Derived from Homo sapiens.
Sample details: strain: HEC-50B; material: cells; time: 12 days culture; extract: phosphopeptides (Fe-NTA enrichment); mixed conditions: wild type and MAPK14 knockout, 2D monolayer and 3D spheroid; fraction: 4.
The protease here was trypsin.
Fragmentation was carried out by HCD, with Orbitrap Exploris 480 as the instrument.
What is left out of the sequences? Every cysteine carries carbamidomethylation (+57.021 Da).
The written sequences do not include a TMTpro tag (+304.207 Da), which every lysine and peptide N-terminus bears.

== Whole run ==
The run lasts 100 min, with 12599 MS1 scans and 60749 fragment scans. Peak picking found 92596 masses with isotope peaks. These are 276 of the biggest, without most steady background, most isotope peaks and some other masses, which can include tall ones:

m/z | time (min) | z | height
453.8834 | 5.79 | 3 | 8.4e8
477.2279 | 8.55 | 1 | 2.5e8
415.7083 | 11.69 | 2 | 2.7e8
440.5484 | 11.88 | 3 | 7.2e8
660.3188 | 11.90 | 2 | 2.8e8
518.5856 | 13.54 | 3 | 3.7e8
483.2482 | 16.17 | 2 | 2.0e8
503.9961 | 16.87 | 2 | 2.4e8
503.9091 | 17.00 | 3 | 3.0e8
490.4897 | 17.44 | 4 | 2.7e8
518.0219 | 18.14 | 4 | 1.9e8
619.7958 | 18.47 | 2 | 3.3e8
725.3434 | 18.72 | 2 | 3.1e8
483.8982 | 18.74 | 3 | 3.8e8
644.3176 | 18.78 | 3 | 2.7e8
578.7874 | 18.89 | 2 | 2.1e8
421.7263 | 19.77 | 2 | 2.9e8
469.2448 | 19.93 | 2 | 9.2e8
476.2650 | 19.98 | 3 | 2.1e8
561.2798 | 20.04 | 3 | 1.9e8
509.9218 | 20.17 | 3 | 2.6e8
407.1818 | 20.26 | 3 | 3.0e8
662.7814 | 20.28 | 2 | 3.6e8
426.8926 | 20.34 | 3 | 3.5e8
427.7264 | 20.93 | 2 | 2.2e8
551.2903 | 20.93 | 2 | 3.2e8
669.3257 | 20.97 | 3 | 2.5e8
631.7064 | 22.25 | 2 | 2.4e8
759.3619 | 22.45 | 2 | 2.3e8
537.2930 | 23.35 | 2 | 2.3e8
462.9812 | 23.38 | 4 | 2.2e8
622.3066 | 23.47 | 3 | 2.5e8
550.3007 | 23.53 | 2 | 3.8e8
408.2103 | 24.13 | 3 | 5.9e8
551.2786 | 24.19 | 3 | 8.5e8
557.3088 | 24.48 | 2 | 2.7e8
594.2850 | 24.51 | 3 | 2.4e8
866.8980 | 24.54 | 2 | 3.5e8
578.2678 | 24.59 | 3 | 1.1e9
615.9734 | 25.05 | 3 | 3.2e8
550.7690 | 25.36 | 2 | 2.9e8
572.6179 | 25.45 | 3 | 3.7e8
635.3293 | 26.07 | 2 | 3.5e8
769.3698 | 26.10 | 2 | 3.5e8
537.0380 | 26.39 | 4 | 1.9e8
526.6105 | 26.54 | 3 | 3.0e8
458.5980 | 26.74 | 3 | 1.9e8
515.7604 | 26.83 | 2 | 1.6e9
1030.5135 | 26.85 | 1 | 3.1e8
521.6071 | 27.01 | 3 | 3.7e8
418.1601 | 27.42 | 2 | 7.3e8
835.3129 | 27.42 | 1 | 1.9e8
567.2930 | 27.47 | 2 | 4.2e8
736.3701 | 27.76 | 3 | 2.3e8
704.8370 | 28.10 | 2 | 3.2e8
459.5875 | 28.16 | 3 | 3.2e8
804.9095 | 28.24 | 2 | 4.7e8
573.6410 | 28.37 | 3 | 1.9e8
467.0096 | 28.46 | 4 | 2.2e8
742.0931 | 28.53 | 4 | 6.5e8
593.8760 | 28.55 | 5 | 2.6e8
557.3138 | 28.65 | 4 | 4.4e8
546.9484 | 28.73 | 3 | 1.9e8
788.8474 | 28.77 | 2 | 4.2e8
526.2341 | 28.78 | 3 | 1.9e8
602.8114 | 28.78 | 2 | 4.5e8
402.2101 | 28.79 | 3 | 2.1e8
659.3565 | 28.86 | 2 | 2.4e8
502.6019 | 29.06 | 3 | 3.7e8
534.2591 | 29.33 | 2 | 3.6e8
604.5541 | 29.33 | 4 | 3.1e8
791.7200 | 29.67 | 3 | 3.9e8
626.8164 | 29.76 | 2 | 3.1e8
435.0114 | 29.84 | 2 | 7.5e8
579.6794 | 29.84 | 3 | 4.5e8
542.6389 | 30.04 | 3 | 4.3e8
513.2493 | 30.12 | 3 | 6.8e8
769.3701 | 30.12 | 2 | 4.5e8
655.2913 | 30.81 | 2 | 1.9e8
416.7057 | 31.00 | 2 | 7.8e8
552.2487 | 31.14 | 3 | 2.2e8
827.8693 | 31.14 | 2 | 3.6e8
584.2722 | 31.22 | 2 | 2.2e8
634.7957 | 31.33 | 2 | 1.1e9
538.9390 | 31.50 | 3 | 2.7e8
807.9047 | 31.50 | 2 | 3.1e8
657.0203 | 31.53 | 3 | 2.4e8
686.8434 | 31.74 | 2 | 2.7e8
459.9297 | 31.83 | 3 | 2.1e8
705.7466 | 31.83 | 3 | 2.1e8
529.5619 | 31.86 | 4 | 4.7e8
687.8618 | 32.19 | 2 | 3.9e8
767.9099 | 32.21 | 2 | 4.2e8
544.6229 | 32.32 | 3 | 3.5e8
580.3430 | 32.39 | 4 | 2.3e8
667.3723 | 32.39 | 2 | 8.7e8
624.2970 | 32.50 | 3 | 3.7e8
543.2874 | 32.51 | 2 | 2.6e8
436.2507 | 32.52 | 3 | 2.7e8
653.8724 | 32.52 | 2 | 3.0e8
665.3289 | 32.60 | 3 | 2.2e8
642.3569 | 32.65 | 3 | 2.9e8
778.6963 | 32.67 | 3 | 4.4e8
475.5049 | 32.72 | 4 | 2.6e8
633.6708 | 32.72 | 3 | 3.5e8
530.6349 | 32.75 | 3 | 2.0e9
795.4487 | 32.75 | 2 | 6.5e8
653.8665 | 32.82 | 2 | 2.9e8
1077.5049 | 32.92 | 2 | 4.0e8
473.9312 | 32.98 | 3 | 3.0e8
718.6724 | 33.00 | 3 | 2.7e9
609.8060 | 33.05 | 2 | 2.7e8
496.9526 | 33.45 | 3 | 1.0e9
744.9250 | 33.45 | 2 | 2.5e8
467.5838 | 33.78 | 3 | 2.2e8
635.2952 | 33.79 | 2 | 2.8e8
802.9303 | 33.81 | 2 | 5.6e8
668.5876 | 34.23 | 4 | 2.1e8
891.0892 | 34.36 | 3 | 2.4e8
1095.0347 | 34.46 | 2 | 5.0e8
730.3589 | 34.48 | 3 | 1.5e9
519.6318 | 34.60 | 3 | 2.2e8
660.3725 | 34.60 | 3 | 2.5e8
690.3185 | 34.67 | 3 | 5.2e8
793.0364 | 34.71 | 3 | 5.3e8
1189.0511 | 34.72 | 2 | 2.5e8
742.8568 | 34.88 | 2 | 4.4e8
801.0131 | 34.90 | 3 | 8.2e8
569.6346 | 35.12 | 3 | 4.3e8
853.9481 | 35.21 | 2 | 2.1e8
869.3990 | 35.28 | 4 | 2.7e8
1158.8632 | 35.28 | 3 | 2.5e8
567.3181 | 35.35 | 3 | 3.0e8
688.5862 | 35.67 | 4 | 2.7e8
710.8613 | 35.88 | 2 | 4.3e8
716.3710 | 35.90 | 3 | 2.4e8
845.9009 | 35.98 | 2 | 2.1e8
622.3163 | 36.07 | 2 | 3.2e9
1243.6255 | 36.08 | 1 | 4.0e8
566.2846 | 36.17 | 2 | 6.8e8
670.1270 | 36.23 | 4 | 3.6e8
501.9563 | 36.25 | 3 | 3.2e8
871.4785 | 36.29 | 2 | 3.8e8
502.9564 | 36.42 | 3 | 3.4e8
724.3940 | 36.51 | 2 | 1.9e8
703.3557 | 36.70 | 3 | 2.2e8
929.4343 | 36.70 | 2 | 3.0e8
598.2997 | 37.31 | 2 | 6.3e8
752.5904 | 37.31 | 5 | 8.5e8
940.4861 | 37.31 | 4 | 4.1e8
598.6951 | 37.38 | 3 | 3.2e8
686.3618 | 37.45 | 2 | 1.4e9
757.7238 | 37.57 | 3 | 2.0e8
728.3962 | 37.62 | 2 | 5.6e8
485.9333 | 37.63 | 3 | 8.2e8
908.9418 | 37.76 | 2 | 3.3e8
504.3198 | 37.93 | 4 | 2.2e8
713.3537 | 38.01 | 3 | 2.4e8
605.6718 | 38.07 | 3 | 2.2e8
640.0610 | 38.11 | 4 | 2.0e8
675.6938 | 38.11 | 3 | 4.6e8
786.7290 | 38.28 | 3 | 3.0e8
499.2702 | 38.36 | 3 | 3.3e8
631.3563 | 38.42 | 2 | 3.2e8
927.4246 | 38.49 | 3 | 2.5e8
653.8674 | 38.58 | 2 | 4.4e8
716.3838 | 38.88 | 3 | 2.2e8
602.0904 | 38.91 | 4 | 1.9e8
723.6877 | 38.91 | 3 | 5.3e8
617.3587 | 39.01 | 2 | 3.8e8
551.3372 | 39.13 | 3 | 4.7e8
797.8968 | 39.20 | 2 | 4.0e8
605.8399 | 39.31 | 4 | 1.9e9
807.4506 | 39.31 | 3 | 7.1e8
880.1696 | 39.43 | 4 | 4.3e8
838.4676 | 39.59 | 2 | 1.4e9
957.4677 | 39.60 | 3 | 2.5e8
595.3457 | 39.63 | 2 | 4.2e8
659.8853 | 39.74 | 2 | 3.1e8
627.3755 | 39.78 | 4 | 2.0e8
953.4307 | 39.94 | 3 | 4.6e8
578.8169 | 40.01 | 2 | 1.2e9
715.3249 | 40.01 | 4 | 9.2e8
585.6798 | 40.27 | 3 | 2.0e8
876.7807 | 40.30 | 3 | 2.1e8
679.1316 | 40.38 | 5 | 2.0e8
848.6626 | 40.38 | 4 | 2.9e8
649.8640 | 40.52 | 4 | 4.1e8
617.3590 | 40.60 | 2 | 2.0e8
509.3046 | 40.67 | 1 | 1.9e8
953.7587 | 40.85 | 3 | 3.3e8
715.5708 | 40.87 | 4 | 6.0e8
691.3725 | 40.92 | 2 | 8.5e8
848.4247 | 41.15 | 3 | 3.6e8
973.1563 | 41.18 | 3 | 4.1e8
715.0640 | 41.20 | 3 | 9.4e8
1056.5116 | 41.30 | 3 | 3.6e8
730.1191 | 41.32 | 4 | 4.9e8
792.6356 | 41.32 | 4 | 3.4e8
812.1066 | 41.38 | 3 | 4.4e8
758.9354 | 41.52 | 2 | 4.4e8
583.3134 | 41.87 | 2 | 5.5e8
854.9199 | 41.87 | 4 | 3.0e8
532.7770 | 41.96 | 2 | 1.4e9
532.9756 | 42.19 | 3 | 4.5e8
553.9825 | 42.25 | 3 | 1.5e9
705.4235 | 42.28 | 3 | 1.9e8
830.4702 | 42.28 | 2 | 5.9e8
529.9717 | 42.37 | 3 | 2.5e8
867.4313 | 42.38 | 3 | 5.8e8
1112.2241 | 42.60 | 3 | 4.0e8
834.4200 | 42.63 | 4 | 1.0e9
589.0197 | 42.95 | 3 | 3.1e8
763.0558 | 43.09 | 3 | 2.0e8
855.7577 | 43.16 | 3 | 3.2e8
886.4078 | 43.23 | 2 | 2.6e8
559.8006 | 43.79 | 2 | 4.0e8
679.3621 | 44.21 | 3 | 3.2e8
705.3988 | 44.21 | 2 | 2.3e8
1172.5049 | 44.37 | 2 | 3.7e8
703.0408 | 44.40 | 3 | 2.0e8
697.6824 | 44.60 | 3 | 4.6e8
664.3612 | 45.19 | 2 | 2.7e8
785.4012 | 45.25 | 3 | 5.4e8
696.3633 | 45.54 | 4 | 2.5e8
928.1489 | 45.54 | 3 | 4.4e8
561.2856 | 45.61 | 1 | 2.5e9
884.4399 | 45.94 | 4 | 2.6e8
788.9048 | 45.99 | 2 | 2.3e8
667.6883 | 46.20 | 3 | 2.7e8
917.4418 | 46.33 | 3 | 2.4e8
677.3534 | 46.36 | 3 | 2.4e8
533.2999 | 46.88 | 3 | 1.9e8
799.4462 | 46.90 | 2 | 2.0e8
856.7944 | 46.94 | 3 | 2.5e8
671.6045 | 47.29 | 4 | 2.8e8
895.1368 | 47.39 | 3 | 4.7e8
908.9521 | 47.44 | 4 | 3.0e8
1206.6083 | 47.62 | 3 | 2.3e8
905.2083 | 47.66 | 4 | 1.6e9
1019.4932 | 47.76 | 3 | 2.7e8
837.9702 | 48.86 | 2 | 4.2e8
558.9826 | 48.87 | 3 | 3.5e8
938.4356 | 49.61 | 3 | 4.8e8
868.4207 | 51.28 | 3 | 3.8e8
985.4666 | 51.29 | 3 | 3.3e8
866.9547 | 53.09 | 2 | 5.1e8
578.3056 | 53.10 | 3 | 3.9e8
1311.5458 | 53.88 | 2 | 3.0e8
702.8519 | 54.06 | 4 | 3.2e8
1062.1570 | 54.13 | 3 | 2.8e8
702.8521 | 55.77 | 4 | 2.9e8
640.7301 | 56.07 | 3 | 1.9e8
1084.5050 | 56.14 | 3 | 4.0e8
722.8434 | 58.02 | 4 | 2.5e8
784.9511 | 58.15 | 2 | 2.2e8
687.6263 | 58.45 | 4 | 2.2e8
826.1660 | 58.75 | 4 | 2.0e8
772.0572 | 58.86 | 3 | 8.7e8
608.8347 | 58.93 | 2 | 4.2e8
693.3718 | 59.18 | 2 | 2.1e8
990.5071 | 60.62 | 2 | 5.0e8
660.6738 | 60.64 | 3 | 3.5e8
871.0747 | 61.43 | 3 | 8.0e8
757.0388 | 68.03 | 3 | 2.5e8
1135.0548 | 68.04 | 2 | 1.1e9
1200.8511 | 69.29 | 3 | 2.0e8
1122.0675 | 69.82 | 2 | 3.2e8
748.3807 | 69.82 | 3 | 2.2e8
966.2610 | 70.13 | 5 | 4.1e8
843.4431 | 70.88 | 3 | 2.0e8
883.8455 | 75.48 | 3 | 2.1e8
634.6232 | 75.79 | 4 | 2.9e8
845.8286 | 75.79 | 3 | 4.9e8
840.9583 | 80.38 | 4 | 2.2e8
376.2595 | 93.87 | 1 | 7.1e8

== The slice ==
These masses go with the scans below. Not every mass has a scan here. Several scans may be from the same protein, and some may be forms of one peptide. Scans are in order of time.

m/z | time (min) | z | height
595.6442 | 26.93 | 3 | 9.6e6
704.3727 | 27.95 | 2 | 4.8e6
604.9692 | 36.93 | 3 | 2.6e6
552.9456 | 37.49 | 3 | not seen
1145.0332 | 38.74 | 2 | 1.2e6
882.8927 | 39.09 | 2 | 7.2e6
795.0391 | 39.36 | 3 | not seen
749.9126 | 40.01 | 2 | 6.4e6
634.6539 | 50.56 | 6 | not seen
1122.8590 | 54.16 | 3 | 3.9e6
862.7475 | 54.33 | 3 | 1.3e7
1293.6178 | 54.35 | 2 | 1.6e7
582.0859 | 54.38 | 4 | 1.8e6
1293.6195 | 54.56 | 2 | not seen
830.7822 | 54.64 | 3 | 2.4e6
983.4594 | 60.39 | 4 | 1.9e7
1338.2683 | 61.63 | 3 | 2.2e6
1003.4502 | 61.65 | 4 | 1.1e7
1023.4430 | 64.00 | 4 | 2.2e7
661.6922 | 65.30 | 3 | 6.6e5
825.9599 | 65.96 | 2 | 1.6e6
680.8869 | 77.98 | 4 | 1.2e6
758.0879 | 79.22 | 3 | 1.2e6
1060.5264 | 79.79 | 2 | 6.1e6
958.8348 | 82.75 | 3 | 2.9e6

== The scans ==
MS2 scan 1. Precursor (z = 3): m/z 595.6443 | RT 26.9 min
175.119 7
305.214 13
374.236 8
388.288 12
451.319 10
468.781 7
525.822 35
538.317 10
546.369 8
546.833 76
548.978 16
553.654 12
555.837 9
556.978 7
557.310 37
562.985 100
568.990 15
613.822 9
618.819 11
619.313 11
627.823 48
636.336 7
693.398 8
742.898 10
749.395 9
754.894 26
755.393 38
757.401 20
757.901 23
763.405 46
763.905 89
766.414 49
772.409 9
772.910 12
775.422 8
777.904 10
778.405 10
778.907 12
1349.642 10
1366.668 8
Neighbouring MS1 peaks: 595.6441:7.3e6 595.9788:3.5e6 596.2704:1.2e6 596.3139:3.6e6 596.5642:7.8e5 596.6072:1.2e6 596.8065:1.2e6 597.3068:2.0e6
Fragment annotation: 305.214: tag ion; 451.319: y1; 562.985: prec-H3PO4+++; 613.822: y7-H3PO4++; 618.819: b7-H3PO4++; 693.398: b3-H3PO4
Candidates, best first:
  RYS(ph)EREEK (prob. 90%)

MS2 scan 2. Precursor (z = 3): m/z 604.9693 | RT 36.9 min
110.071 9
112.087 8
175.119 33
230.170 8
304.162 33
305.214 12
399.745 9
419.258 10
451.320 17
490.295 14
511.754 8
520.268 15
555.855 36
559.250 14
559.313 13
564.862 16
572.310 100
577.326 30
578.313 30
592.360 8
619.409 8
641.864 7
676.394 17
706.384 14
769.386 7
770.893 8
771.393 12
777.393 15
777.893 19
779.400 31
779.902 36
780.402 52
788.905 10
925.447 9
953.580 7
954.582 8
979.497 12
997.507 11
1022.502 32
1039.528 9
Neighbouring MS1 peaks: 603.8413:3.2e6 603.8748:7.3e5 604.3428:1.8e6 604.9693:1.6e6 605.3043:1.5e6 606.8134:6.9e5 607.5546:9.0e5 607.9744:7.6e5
Fragment annotation: 112.087: imm(R-NH3); 175.119: y1; 304.162: y2; 305.214: tag ion; 419.258: b1; 490.295: b2; 520.268: y9-H3PO4++; 559.250: y5-H3PO4; 559.313: b3-H2O; 572.310: prec-H3PO4+++; 577.326: b3; 641.864: b10-H3PO4++; 676.394: b4; 706.384: b11-H3PO4++; 1039.528: y9-H3PO4
Candidates, best first:
  NASVPNLRGS(ph)EER (prob. 99%)

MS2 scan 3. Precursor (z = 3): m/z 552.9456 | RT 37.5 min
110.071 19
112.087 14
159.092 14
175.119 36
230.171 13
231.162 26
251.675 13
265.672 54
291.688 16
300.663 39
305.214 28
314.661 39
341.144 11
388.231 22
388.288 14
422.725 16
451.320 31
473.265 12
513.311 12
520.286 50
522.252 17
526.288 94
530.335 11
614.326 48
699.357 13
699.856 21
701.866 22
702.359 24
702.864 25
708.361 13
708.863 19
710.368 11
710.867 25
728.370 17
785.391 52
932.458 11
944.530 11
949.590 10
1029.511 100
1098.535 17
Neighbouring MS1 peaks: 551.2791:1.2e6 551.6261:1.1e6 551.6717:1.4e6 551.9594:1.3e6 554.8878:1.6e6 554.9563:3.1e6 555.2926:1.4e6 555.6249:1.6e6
Fragment annotation: 112.087: imm(R-NH3); 175.119: y1; 231.162: b1++; 265.672: b2-H3PO4++; 305.214: tag ion; 314.661: b2++; 341.144: NPE internal; 388.231: y3; 473.265: b6-H3PO4++; 520.286: prec-H3PO4+++; 522.252: b6++; 530.335: b2-H3PO4; 614.326: y5; 728.370: y6; 785.391: y7; 932.458: y8; 1029.511: y9; 1098.535: y10-H3PO4
Candidates, best first:
  RS(ph)PFGNPENVR (prob. 99%)

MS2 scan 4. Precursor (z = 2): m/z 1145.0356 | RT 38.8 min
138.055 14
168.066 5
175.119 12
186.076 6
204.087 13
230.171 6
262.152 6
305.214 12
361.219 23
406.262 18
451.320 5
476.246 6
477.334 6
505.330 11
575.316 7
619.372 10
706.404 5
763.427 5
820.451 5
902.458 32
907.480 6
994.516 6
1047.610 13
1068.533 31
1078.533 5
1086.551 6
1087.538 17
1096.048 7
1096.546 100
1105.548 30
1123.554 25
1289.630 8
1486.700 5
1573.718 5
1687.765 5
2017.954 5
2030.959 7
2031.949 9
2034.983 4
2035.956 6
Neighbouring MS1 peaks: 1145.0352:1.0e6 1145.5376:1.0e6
Fragment annotation: 175.119: y1; 262.152: y2; 305.214: tag ion; 361.219: y3; 406.262: b1; 476.246: y4; 477.334: a2; 505.330: b2; 575.316: y5; 619.372: b3; 706.404: b4; 763.427: b5; 820.451: b6; 902.458: y8; 907.480: b7; 994.516: b8; 1068.533: y10-H3PO4; 1096.048: prec-H3PO4++; 1105.548: b9-H2O; 1123.554: b9; 1289.630: b11-H3PO4
Candidates, best first:
  TVNSGGSSEPS(ph)PTEVDVSR (prob. 99%)

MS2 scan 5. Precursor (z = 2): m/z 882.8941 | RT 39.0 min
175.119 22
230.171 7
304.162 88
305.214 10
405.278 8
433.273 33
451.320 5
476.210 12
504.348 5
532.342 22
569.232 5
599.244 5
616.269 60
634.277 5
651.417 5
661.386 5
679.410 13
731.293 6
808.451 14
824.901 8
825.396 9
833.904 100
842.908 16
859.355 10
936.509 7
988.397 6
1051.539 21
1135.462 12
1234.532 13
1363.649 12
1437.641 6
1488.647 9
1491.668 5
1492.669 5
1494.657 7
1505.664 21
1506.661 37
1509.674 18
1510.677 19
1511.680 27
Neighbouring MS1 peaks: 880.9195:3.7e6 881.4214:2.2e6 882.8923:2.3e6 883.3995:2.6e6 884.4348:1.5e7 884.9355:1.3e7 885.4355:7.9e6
Fragment annotation: 175.119: y1; 304.162: y2; 305.214: tag ion; 405.278: a1; 433.273: b1; 476.210: y4; 504.348: a2; 532.342: b2; 616.269: y6-H3PO4; 651.417: a3; 679.410: b3; 731.293: y7-H3PO4; 808.451: b4; 833.904: prec-H3PO4++; 859.355: y8-H3PO4; 936.509: b5; 988.397: y9-H3PO4; 1051.539: b6; 1135.462: y10-H3PO4; 1234.532: y11-H3PO4; 1363.649: b10-H3PO4
Candidates, best first:
  QVFEQDAS(ph)GDER (prob. 99%)

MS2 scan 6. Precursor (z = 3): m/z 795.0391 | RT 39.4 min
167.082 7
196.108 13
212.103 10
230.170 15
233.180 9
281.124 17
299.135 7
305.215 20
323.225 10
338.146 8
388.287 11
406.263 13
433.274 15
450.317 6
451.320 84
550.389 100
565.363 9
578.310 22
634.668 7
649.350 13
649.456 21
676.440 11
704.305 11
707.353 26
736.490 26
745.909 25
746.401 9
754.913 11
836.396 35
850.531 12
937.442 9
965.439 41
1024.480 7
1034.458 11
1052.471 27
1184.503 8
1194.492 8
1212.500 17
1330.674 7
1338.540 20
Fragment annotation: 212.103: PN internal; 281.124: PNS-H2O internal; 299.135: PNS internal; 305.215: tag ion; 406.263: b1; 451.320: y1; 550.389: y2; 578.310: b3; 649.456: y3; 707.353: b4; 736.490: y4; 836.396: b5; 850.531: y5; 937.442: a6; 965.439: b6; 1024.480: a7; 1034.458: b7-H2O; 1052.471: b7; 1184.503: a8; 1194.492: b8-H2O; 1212.500: b8; 1338.540: b10-H3PO4
Candidates, best first:
  TGDEEESCGS(ph)PNSVVK (prob. 99%)

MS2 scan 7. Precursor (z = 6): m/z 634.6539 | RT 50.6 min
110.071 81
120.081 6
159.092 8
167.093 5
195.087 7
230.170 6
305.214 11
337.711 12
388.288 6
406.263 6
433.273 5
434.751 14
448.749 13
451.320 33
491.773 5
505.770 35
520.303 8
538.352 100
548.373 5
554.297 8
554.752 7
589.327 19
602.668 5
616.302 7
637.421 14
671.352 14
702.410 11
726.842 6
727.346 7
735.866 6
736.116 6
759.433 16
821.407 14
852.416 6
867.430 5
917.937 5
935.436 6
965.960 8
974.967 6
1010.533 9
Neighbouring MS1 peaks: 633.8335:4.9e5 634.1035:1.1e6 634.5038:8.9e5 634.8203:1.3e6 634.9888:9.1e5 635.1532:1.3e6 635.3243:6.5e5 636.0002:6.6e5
Fragment annotation: none made
Candidates, best first: unknown

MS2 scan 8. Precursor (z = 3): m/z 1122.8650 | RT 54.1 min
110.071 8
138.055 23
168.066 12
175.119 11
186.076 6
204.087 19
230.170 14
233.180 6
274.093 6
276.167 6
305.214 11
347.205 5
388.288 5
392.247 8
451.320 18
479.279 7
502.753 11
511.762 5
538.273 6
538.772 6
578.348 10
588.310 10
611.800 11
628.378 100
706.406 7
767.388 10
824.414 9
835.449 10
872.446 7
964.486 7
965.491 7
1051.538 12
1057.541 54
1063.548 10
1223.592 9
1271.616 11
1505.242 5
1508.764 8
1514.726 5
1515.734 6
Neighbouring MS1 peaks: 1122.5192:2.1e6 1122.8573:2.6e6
Fragment annotation: 175.119: y1; 276.167: y2; 305.214: tag ion; 347.205: y3; 392.247: b1; 479.279: b2; 578.348: b3; 628.378: y6; 706.406: b4; 835.449: b5; 872.446: y8; 964.486: b6; 965.491: b6 13C; 1223.592: b8
Candidates, best first:
  SSVQEECVSTISS(ph)S(ph)KDEDPLAATR via the M+2 peak (prob. 10%)
  SSVQEECVS(ph)TISSS(ph)KDEDPLAATR via the M+2 peak (prob. 10%)
  SSVQEECVSTIS(ph)S(ph)SKDEDPLAATR via the M+2 peak (prob. 10%)
  SSVQEECVSTIS(ph)SS(ph)KDEDPLAATR via the M+2 peak (prob. 10%)
  something unlisted (prob. 60%)

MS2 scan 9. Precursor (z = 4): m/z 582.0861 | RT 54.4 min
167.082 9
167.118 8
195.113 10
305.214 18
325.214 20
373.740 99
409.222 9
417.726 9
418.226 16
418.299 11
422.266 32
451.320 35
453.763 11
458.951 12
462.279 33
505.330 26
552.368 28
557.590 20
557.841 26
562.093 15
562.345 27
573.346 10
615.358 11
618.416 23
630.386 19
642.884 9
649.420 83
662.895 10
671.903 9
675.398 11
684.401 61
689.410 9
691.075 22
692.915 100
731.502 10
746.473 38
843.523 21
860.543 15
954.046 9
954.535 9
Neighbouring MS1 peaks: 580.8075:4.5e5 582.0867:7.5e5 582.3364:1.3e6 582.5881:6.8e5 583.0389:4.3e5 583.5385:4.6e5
Fragment annotation: 167.118: PP-CO internal; 195.113: PP internal; 305.214: tag ion; 325.214: y3++; 373.740: y4++; 418.299: b1; 422.266: y5++; 451.320: y1; 505.330: b2; 552.368: y2; 557.590: prec-H3PO4++++; 557.841: prec-H3PO4++++ 13C; 573.346: b7++; 618.416: b3; 642.884: b8-NH3++; 649.420: y3; 684.401: y9-H3PO4++; 692.915: b9-H3PO4++; 731.502: b4; 746.473: y4; 843.523: y5; 860.543: b5
Candidates, best first:
  LSLLEERRT(ph)PPPTK (prob. 99%)

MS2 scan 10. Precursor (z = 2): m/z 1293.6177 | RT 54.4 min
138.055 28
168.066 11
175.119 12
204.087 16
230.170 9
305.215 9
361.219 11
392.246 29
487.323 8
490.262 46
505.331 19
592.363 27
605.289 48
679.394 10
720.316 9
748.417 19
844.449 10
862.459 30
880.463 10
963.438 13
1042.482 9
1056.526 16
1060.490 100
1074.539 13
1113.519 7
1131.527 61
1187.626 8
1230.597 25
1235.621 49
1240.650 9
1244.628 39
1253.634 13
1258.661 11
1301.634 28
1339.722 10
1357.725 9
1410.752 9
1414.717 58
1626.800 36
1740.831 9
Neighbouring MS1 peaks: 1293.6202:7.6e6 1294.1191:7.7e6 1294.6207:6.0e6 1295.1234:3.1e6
Fragment annotation: 175.119: y1; 305.215: tag ion; 361.219: y3; 392.246: b1; 487.323: b2-H2O; 490.262: y4; 505.331: b2; 592.363: b3; 605.289: y5; 679.394: b4; 720.316: y6; 748.417: b5-H3PO4; 862.459: b6-H3PO4; 963.438: y9; 1042.482: y10-H2O; 1060.490: y10; 1074.539: b8-H3PO4; 1113.519: y11-H2O; 1131.527: y11; 1187.626: b9-H3PO4; 1230.597: y12; 1244.628: prec-H3PO4++; 1258.661: b10-H3PO4; 1301.634: y13; 1357.725: b11-H3PO4; 1414.717: y14; 1626.800: y16; 1740.831: y17
Candidates, best first:
  SISSS(ph)NPDLAVAPGSVDDEVSR (prob. 95%)

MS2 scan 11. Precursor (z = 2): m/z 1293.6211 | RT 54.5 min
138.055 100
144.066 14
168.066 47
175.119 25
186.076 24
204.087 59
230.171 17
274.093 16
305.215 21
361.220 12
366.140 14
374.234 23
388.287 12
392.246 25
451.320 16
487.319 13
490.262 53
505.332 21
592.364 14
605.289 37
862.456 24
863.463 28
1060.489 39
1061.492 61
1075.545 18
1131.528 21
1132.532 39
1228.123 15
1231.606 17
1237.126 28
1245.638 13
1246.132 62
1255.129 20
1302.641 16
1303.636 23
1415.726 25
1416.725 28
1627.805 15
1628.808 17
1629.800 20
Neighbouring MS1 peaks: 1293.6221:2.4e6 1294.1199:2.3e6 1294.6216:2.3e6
Fragment annotation: 175.119: y1; 305.215: tag ion; 361.220: y3; 392.246: b1; 487.319: b2-H2O; 490.262: y4; 505.332: b2; 592.364: b3; 605.289: y5; 862.456: b6-H3PO4; 1060.489: y10; 1131.528: y11
Candidates, best first:
  SISS(ph)SNPDLAVAPGSVDDEVSR (prob. 45%)
  SISSS(ph)NPDLAVAPGSVDDEVSR (prob. 40%)

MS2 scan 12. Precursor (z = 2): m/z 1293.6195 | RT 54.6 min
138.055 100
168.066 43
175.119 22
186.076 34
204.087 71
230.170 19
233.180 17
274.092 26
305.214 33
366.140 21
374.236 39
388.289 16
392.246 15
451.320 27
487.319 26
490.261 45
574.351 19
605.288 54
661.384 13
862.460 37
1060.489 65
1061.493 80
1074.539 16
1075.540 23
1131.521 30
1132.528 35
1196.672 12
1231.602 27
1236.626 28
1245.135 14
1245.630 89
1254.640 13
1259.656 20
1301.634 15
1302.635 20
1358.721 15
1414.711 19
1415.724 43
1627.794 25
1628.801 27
The same precursor as scan 10 and at about the same time. A modification may sit on another residue here, which would move the fragments between the two sites. Recurring here: that scan's y1, y4, y5, y10, y11, y13 and y14.
Fragment annotation: 175.119: y1; 305.214: tag ion; 487.319: b2-H3PO4; 490.261: y4; 574.351: b3-H3PO4; 605.288: y5; 661.384: b4-H3PO4; 862.460: b6-H3PO4; 1060.489: y10; 1061.493: y10 13C; 1074.539: b8-H3PO4; 1131.521: y11; 1132.528: y11 13C; 1301.634: y13; 1302.635: y13 13C; 1414.711: y14
Candidates, best first:
  S(ph)ISSSNPDLAVAPGSVDDEVSR (prob. 55%)
  SIS(ph)SSNPDLAVAPGSVDDEVSR (prob. 30%)
  SISS(ph)SNPDLAVAPGSVDDEVSR (prob. 10%)
  SISSS(ph)NPDLAVAPGSVDDEVSR (prob. 5%)

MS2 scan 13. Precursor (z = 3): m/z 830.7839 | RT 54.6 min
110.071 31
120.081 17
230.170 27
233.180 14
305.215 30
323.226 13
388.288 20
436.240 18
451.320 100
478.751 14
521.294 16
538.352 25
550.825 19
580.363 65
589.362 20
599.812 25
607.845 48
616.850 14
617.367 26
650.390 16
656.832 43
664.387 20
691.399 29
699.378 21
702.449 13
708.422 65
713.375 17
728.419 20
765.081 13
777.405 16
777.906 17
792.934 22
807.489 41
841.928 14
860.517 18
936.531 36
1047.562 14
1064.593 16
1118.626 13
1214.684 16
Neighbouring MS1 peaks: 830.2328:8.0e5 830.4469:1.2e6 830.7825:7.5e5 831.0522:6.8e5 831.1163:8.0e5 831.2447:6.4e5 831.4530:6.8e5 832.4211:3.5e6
Fragment annotation: 305.215: tag ion; 451.320: y1; 478.751: b6++; 550.825: b8-H3PO4++; 580.363: y2; 599.812: b8++; 607.845: b9-H3PO4++; 617.367: b3-H3PO4; 656.832: b9++; 664.387: b10-H3PO4++; 691.399: y3-NH3; 708.422: y3; 713.375: b10++; 728.419: b11-H3PO4++; 777.405: b11++; 777.906: b11++ 13C; 792.934: b12-H3PO4++; 807.489: y4; 841.928: b12++; 936.531: y5; 1047.562: y6-NH3; 1064.593: y6; 1214.684: b9-H3PO4
Candidates, best first:
  RS(ph)SAIGIENIQEVQEK via the M+1 peak (prob. 90%)

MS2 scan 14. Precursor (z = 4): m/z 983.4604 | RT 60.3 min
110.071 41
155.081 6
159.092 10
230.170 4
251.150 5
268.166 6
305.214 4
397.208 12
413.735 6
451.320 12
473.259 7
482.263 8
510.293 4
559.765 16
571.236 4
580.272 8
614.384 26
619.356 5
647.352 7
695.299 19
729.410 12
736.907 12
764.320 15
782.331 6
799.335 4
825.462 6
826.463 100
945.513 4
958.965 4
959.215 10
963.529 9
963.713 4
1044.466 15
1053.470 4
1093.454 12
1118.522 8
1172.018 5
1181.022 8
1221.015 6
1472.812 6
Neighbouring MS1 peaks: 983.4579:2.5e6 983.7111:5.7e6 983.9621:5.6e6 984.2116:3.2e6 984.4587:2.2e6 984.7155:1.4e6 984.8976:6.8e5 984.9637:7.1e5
Fragment annotation: 110.071: imm(H); 155.081: PG internal; 159.092: imm(W); 251.150: LH internal; 268.166: PGL internal; 305.214: tag ion; 397.208: PGLE internal; 413.735: y4++; 451.320: y1; 473.259: y5-H2O++; 482.263: y5++; 510.293: PGLEL internal; 559.765: b7-H3PO4++; 571.236: PSAEAD internal; 580.272: b2; 614.384: y2; 647.352: PGLELH internal; 695.299: b3; 729.410: y3; 736.907: y10++; 764.320: b4-H2O; 782.331: b4; 799.335: b11-H2O++; 826.463: y4; 945.513: y5-H2O; 958.965: prec-H3PO4++++; 959.215: prec-H3PO4++++ 13C; 963.529: y5; 1044.466: b17-H3PO4++; 1093.454: b17++; 1118.522: b7-H3PO4; 1181.022: b19-H3PO4++; 1221.015: b19-H2O++; 1472.812: y10
Candidates, best first:
  CDDSPRT(ph)PSNTPSAEADWSPGLELHPDYK (prob. 70%)
  CDDS(ph)PRTPSNTPSAEADWSPGLELHPDYK (prob. 15%)
  something unlisted (prob. 15%)

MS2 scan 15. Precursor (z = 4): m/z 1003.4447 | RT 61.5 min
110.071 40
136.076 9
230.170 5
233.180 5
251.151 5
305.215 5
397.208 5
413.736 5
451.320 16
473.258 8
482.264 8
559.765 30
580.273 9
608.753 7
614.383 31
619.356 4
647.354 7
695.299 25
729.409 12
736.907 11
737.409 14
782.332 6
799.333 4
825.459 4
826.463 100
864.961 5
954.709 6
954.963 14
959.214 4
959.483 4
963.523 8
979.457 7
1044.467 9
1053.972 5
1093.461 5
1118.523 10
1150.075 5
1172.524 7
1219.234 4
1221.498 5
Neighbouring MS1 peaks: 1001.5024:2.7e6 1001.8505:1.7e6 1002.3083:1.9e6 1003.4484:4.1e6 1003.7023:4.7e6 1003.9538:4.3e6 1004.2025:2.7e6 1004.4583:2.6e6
Fragment annotation: 110.071: imm(H); 136.076: imm(Y); 251.151: LH internal; 305.215: tag ion; 397.208: PGLE internal; 413.736: y4++; 451.320: y1; 473.258: y5-H2O++; 482.264: y5++; 559.765: b7-H3PO4++; 580.273: b2; 608.753: b7++; 614.383: y2; 647.354: PGLELH internal; 695.299: b3; 729.409: y3; 736.907: y10++; 737.409: y10++ 13C; 782.332: b4; 799.333: b11-H2O++; 826.463: y4; 963.523: y5; 1044.467: b17-H3PO4++; 1093.461: b17++; 1118.523: b7-H3PO4
Candidates, best first:
  CDDSPRT(ph)PSNTPSAEADWS(ph)PGLELHPDYK (prob. 60%)
  CDDSPRT(ph)PSNT(ph)PSAEADWSPGLELHPDYK (prob. 15%)
  CDDSPRT(ph)PS(ph)NTPSAEADWSPGLELHPDYK (prob. 5%)
  something unlisted (prob. 20%)

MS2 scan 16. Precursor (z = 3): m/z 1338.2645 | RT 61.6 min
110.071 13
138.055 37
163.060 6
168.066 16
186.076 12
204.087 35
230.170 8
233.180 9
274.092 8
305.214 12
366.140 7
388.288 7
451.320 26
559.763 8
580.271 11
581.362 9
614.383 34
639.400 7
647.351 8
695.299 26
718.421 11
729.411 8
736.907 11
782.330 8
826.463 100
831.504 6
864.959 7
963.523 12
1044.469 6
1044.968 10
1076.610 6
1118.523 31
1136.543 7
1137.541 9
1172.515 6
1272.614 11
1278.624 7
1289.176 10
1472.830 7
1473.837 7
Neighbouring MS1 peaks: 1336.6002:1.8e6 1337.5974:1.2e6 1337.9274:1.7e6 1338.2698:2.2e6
Fragment annotation: 110.071: imm(H); 305.214: tag ion; 451.320: y1; 559.763: b7-H3PO4++; 580.271: b2; 614.383: y2; 647.351: PGLELH internal; 695.299: b3; 729.411: y3; 736.907: y10++; 782.330: b4; 826.463: y4; 963.523: y5; 1044.469: b17-H3PO4++; 1044.968: b17-H3PO4++ 13C; 1076.610: y6; 1118.523: b7-H3PO4
Candidates, best first:
  CDDSPRT(ph)PSNTPSAEADWS(ph)PGLELHPDYK via the M+2 peak (prob. 40%)
  CDDSPRTPSNT(ph)PSAEADWS(ph)PGLELHPDYK via the M+2 peak (prob. 15%)
  CDDSPRTPS(ph)NTPSAEADWS(ph)PGLELHPDYK via the M+2 peak (prob. 10%)
  CDDSPRTPSNTPS(ph)AEADWS(ph)PGLELHPDYK via the M+2 peak (prob. 10%)
  something unlisted (prob. 25%)

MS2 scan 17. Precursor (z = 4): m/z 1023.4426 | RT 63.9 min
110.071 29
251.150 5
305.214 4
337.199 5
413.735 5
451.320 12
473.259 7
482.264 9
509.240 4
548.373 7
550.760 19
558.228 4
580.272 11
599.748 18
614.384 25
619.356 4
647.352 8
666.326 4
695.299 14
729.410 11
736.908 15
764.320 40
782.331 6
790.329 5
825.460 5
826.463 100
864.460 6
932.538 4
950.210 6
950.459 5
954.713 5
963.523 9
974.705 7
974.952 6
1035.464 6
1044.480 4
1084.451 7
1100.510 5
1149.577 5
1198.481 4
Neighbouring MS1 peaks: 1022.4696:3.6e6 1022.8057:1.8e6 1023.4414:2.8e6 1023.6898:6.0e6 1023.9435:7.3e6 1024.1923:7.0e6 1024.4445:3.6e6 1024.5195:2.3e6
Fragment annotation: 110.071: imm(H); 251.150: LH internal; 305.214: tag ion; 413.735: y4++; 451.320: y1; 473.259: y5-H2O++; 482.264: y5++; 509.240: b6-H3PO4++; 558.228: b6++; 580.272: b2; 599.748: b7-H3PO4++; 614.384: y2; 647.352: PGLELH internal; 695.299: b3; 729.410: y3; 736.908: y10++; 764.320: b4-H3PO4; 826.463: y4; 864.460: y12-H3PO4++; 963.523: y5; 1084.451: b17-H3PO4++; 1149.577: y18-H3PO4++; 1198.481: b7-H3PO4
Candidates, best first:
  CDDS(ph)PRT(ph)PSNTPSAEADWS(ph)PGLELHPDYK (prob. 80%)
  something unlisted (prob. 20%)

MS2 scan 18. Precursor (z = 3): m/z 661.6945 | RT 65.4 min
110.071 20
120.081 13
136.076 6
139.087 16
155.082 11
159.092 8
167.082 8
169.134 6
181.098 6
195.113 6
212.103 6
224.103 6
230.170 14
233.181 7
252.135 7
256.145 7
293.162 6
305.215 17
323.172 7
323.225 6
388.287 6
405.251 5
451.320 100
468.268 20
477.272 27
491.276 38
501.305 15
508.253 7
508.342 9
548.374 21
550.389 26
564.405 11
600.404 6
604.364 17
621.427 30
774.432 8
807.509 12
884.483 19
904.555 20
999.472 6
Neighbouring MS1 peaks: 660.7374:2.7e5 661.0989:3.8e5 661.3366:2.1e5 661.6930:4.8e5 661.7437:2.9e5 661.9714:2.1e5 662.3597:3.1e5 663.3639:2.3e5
Fragment annotation: 155.082: GP internal; 159.092: imm(W); 195.113: PP internal; 212.103: GPG internal; 305.215: tag ion; 451.320: y1; 491.276: b2; 501.305: y6++; 550.389: y2; 604.364: b3; 621.427: y3; 807.509: y4; 884.483: b7-H3PO4; 904.555: y5
Candidates, best first:
  ADLGPGS(ph)PPWAVK (prob. 99%)

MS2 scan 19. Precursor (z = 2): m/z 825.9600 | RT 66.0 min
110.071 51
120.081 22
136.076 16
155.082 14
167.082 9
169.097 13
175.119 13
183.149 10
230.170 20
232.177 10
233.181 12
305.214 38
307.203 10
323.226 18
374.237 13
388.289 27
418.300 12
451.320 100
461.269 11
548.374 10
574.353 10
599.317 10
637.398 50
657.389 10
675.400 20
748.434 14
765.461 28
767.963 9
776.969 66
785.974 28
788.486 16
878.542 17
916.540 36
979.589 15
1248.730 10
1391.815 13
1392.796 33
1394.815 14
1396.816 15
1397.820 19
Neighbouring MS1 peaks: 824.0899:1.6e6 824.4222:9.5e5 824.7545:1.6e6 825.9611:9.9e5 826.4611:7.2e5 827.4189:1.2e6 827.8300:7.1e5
Fragment annotation: 305.214: tag ion; 451.320: y1; 461.269: b2-H3PO4; 574.353: b3-H3PO4; 637.398: y2; 675.400: b4-H3PO4; 748.434: y3-NH3; 765.461: y3; 776.969: prec-H3PO4++; 788.486: b5-H3PO4; 878.542: y4; 916.540: b6-H3PO4; 979.589: y5
Candidates, best first:
  S(ph)SLTLQWK (prob. 90%)
  SS(ph)LTLQWK (prob. 10%)

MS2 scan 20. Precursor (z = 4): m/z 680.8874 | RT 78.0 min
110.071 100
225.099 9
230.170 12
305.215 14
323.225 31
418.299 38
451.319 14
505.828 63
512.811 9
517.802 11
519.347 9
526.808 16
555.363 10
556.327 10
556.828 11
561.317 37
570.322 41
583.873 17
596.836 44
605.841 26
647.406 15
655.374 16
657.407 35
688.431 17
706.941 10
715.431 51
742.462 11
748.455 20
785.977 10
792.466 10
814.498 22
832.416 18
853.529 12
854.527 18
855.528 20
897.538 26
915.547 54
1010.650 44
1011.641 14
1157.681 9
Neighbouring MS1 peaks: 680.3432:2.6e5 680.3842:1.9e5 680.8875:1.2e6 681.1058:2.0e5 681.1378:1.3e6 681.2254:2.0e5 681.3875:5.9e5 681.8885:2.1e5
Fragment annotation: none made
Candidates, best first: no peptide assigned

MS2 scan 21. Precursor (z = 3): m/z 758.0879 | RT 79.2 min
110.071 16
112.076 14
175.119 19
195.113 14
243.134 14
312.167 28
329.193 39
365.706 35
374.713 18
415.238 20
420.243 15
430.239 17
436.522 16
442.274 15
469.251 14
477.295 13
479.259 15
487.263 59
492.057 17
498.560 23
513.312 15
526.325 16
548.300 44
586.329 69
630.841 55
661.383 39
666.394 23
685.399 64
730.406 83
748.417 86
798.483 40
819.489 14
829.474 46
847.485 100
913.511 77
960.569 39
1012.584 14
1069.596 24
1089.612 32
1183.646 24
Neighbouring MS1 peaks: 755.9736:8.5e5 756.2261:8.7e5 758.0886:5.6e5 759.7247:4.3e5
Fragment annotation: 175.119: y1; 243.134: LE internal; 312.167: y3-NH3; 329.193: y3; 420.243: b1; 430.239: y4; 469.251: y5-H2O; 487.263: y5; 548.300: b2; 586.329: y6; 661.383: b3; 685.399: y7; 730.406: b4-H2O; 748.417: b4; 798.483: y8; 819.489: a5; 829.474: b5-H2O; 847.485: b5; 913.511: y9; 960.569: b6; 1012.584: y10; 1069.596: y11; 1089.612: b7; 1183.646: y12
Candidates, best first:
  DQLSVLENGVDIVVGTPGR (prob. 99%)

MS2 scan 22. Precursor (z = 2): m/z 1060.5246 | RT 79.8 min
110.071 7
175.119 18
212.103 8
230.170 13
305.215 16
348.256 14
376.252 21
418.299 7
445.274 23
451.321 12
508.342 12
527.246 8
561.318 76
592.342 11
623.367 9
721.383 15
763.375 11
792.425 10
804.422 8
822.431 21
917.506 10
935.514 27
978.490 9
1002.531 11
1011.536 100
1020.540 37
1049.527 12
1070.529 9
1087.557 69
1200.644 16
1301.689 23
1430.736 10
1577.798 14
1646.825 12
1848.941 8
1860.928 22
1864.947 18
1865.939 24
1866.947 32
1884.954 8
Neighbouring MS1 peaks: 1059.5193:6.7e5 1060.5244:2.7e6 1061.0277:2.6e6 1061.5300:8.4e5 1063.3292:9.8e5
Fragment annotation: 175.119: y1; 212.103: PN internal; 305.215: tag ion; 348.256: a1; 376.252: b1; 445.274: b2-H3PO4; 527.246: PNISD internal; 561.318: y4; 592.342: b3-H3PO4; 721.383: b4-H3PO4; 763.375: y6; 822.431: b5-H3PO4; 935.514: b6-H3PO4; 1011.536: prec-H3PO4++; 1070.529: y9-NH3; 1087.557: y9; 1200.644: y10; 1301.689: y11; 1430.736: y12; 1577.798: y13; 1646.825: y14-H3PO4
Candidates, best first:
  AS(ph)FETLPNISDLCLR (prob. 99%)

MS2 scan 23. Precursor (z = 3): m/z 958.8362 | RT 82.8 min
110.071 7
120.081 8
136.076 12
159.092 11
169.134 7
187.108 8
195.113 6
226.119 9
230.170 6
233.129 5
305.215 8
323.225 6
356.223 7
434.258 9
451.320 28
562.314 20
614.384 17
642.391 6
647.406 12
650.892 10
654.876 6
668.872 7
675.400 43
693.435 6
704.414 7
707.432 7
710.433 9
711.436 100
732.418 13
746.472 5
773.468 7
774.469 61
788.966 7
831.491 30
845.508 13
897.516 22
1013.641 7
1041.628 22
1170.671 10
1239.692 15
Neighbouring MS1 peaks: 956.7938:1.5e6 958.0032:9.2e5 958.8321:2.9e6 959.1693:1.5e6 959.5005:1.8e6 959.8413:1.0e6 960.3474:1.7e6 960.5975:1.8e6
Fragment annotation: 136.076: imm(Y); 159.092: imm(W); 305.215: tag ion; 356.223: y3++; 434.258: b1; 451.320: y1; 562.314: b2; 614.384: y2; 647.406: a3; 675.400: b3; 711.436: y3; 746.472: a4; 774.469: b4; 831.491: b5; 897.516: y4; 1041.628: b7; 1170.671: b8; 1239.692: b9-H3PO4
Candidates, best first:
  EQIVGPLES(ph)PVEDSLWPYK (prob. 90%)
  EQIVGPLESPVEDS(ph)LWPYK (prob. 5%)

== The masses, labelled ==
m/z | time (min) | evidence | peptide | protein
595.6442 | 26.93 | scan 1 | RYS(ph)EREEK | FBXO38
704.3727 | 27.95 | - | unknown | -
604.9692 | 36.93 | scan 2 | NASVPNLRGS(ph)EER | MTFR1L
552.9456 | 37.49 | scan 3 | RS(ph)PFGNPENVR | DOCK6
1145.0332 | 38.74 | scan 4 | TVNSGGSSEPS(ph)PTEVDVSR | FBXO38
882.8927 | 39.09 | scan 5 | QVFEQDAS(ph)GDER | DOCK6
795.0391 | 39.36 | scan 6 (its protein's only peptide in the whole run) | TGDEEESCGS(ph)PNSVVK | R3HCC1L (rests on one peptide)
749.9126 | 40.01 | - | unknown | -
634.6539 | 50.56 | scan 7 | unknown | -
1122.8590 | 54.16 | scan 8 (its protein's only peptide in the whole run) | SSVQEECVSTISS(ph)S(ph)KDEDPLAATR via the M+2 peak (only a guess) | TRMT10C, if the peptide is right (rests on one peptide)
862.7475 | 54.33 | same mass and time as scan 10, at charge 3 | SISSS(ph)NPDLAVAPGSVDDEVSR | DOCK6
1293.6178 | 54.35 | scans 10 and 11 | SISSS(ph)NPDLAVAPGSVDDEVSR | DOCK6
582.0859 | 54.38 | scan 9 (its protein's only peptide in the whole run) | LSLLEERRT(ph)PPPTK | MAST2 (rests on one peptide)
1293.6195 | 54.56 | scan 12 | S(ph)ISSSNPDLAVAPGSVDDEVSR (site uncertain) | DOCK6
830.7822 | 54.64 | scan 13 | RS(ph)SAIGIENIQEVQEK via the M+1 peak | RAP1GAP
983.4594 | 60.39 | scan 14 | CDDSPRT(ph)PSNTPSAEADWSPGLELHPDYK (site uncertain) | SAMHD1
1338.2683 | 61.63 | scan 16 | CDDSPRT(ph)PSNTPSAEADWS(ph)PGLELHPDYK via the M+2 peak (only a guess) | SAMHD1, if the peptide is right
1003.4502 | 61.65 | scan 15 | CDDSPRT(ph)PSNTPSAEADWS(ph)PGLELHPDYK (uncertain) | SAMHD1, if the peptide is right
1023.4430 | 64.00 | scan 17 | CDDS(ph)PRT(ph)PSNTPSAEADWS(ph)PGLELHPDYK (uncertain) | SAMHD1, if the peptide is right
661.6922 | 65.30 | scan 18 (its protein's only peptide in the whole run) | ADLGPGS(ph)PPWAVK | KRBA1 (rests on one peptide)
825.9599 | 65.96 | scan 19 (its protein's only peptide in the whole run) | S(ph)SLTLQWK (site uncertain) | FNDC3B (rests on one peptide)
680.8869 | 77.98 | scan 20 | unknown | -
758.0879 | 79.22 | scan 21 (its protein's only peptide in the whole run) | DQLSVLENGVDIVVGTPGR | DDX1 (rests on one peptide)
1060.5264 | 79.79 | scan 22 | AS(ph)FETLPNISDLCLR | MTFR1L
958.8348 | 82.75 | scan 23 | EQIVGPLES(ph)PVEDSLWPYK (site uncertain) | SAMHD1

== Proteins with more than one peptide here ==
- Scans 1 and 4: 2 peptides of F-box only protein 38 (FBXO38, Q6PIJ6). These scans cover residues 621-628 and 730-748 of its 1188 residues.
- Scans 2 and 22: 2 peptides of Mitochondrial fission regulator 1-like (MTFR1L, Q9H019). These scans cover residues 40-54 and 101-113 of its 292 residues.
- Scans 3, 5, 10, 11 and 12: 3 peptides of Dedicator of cytokinesis protein 6 (DOCK6, Q96HP0). These scans cover residues 152-163, 880-901 and 1342-1352 of its 2047 residues.
- Scans 14 and 23: 2 peptides of Deoxynucleoside triphosphate triphosphohydrolase SAMHD1 (SAMHD1, Q9Y3Z3). These scans cover residues 15-43 and 270-288 of its 626 residues. Scans 15, 16 and 17 may belong here too.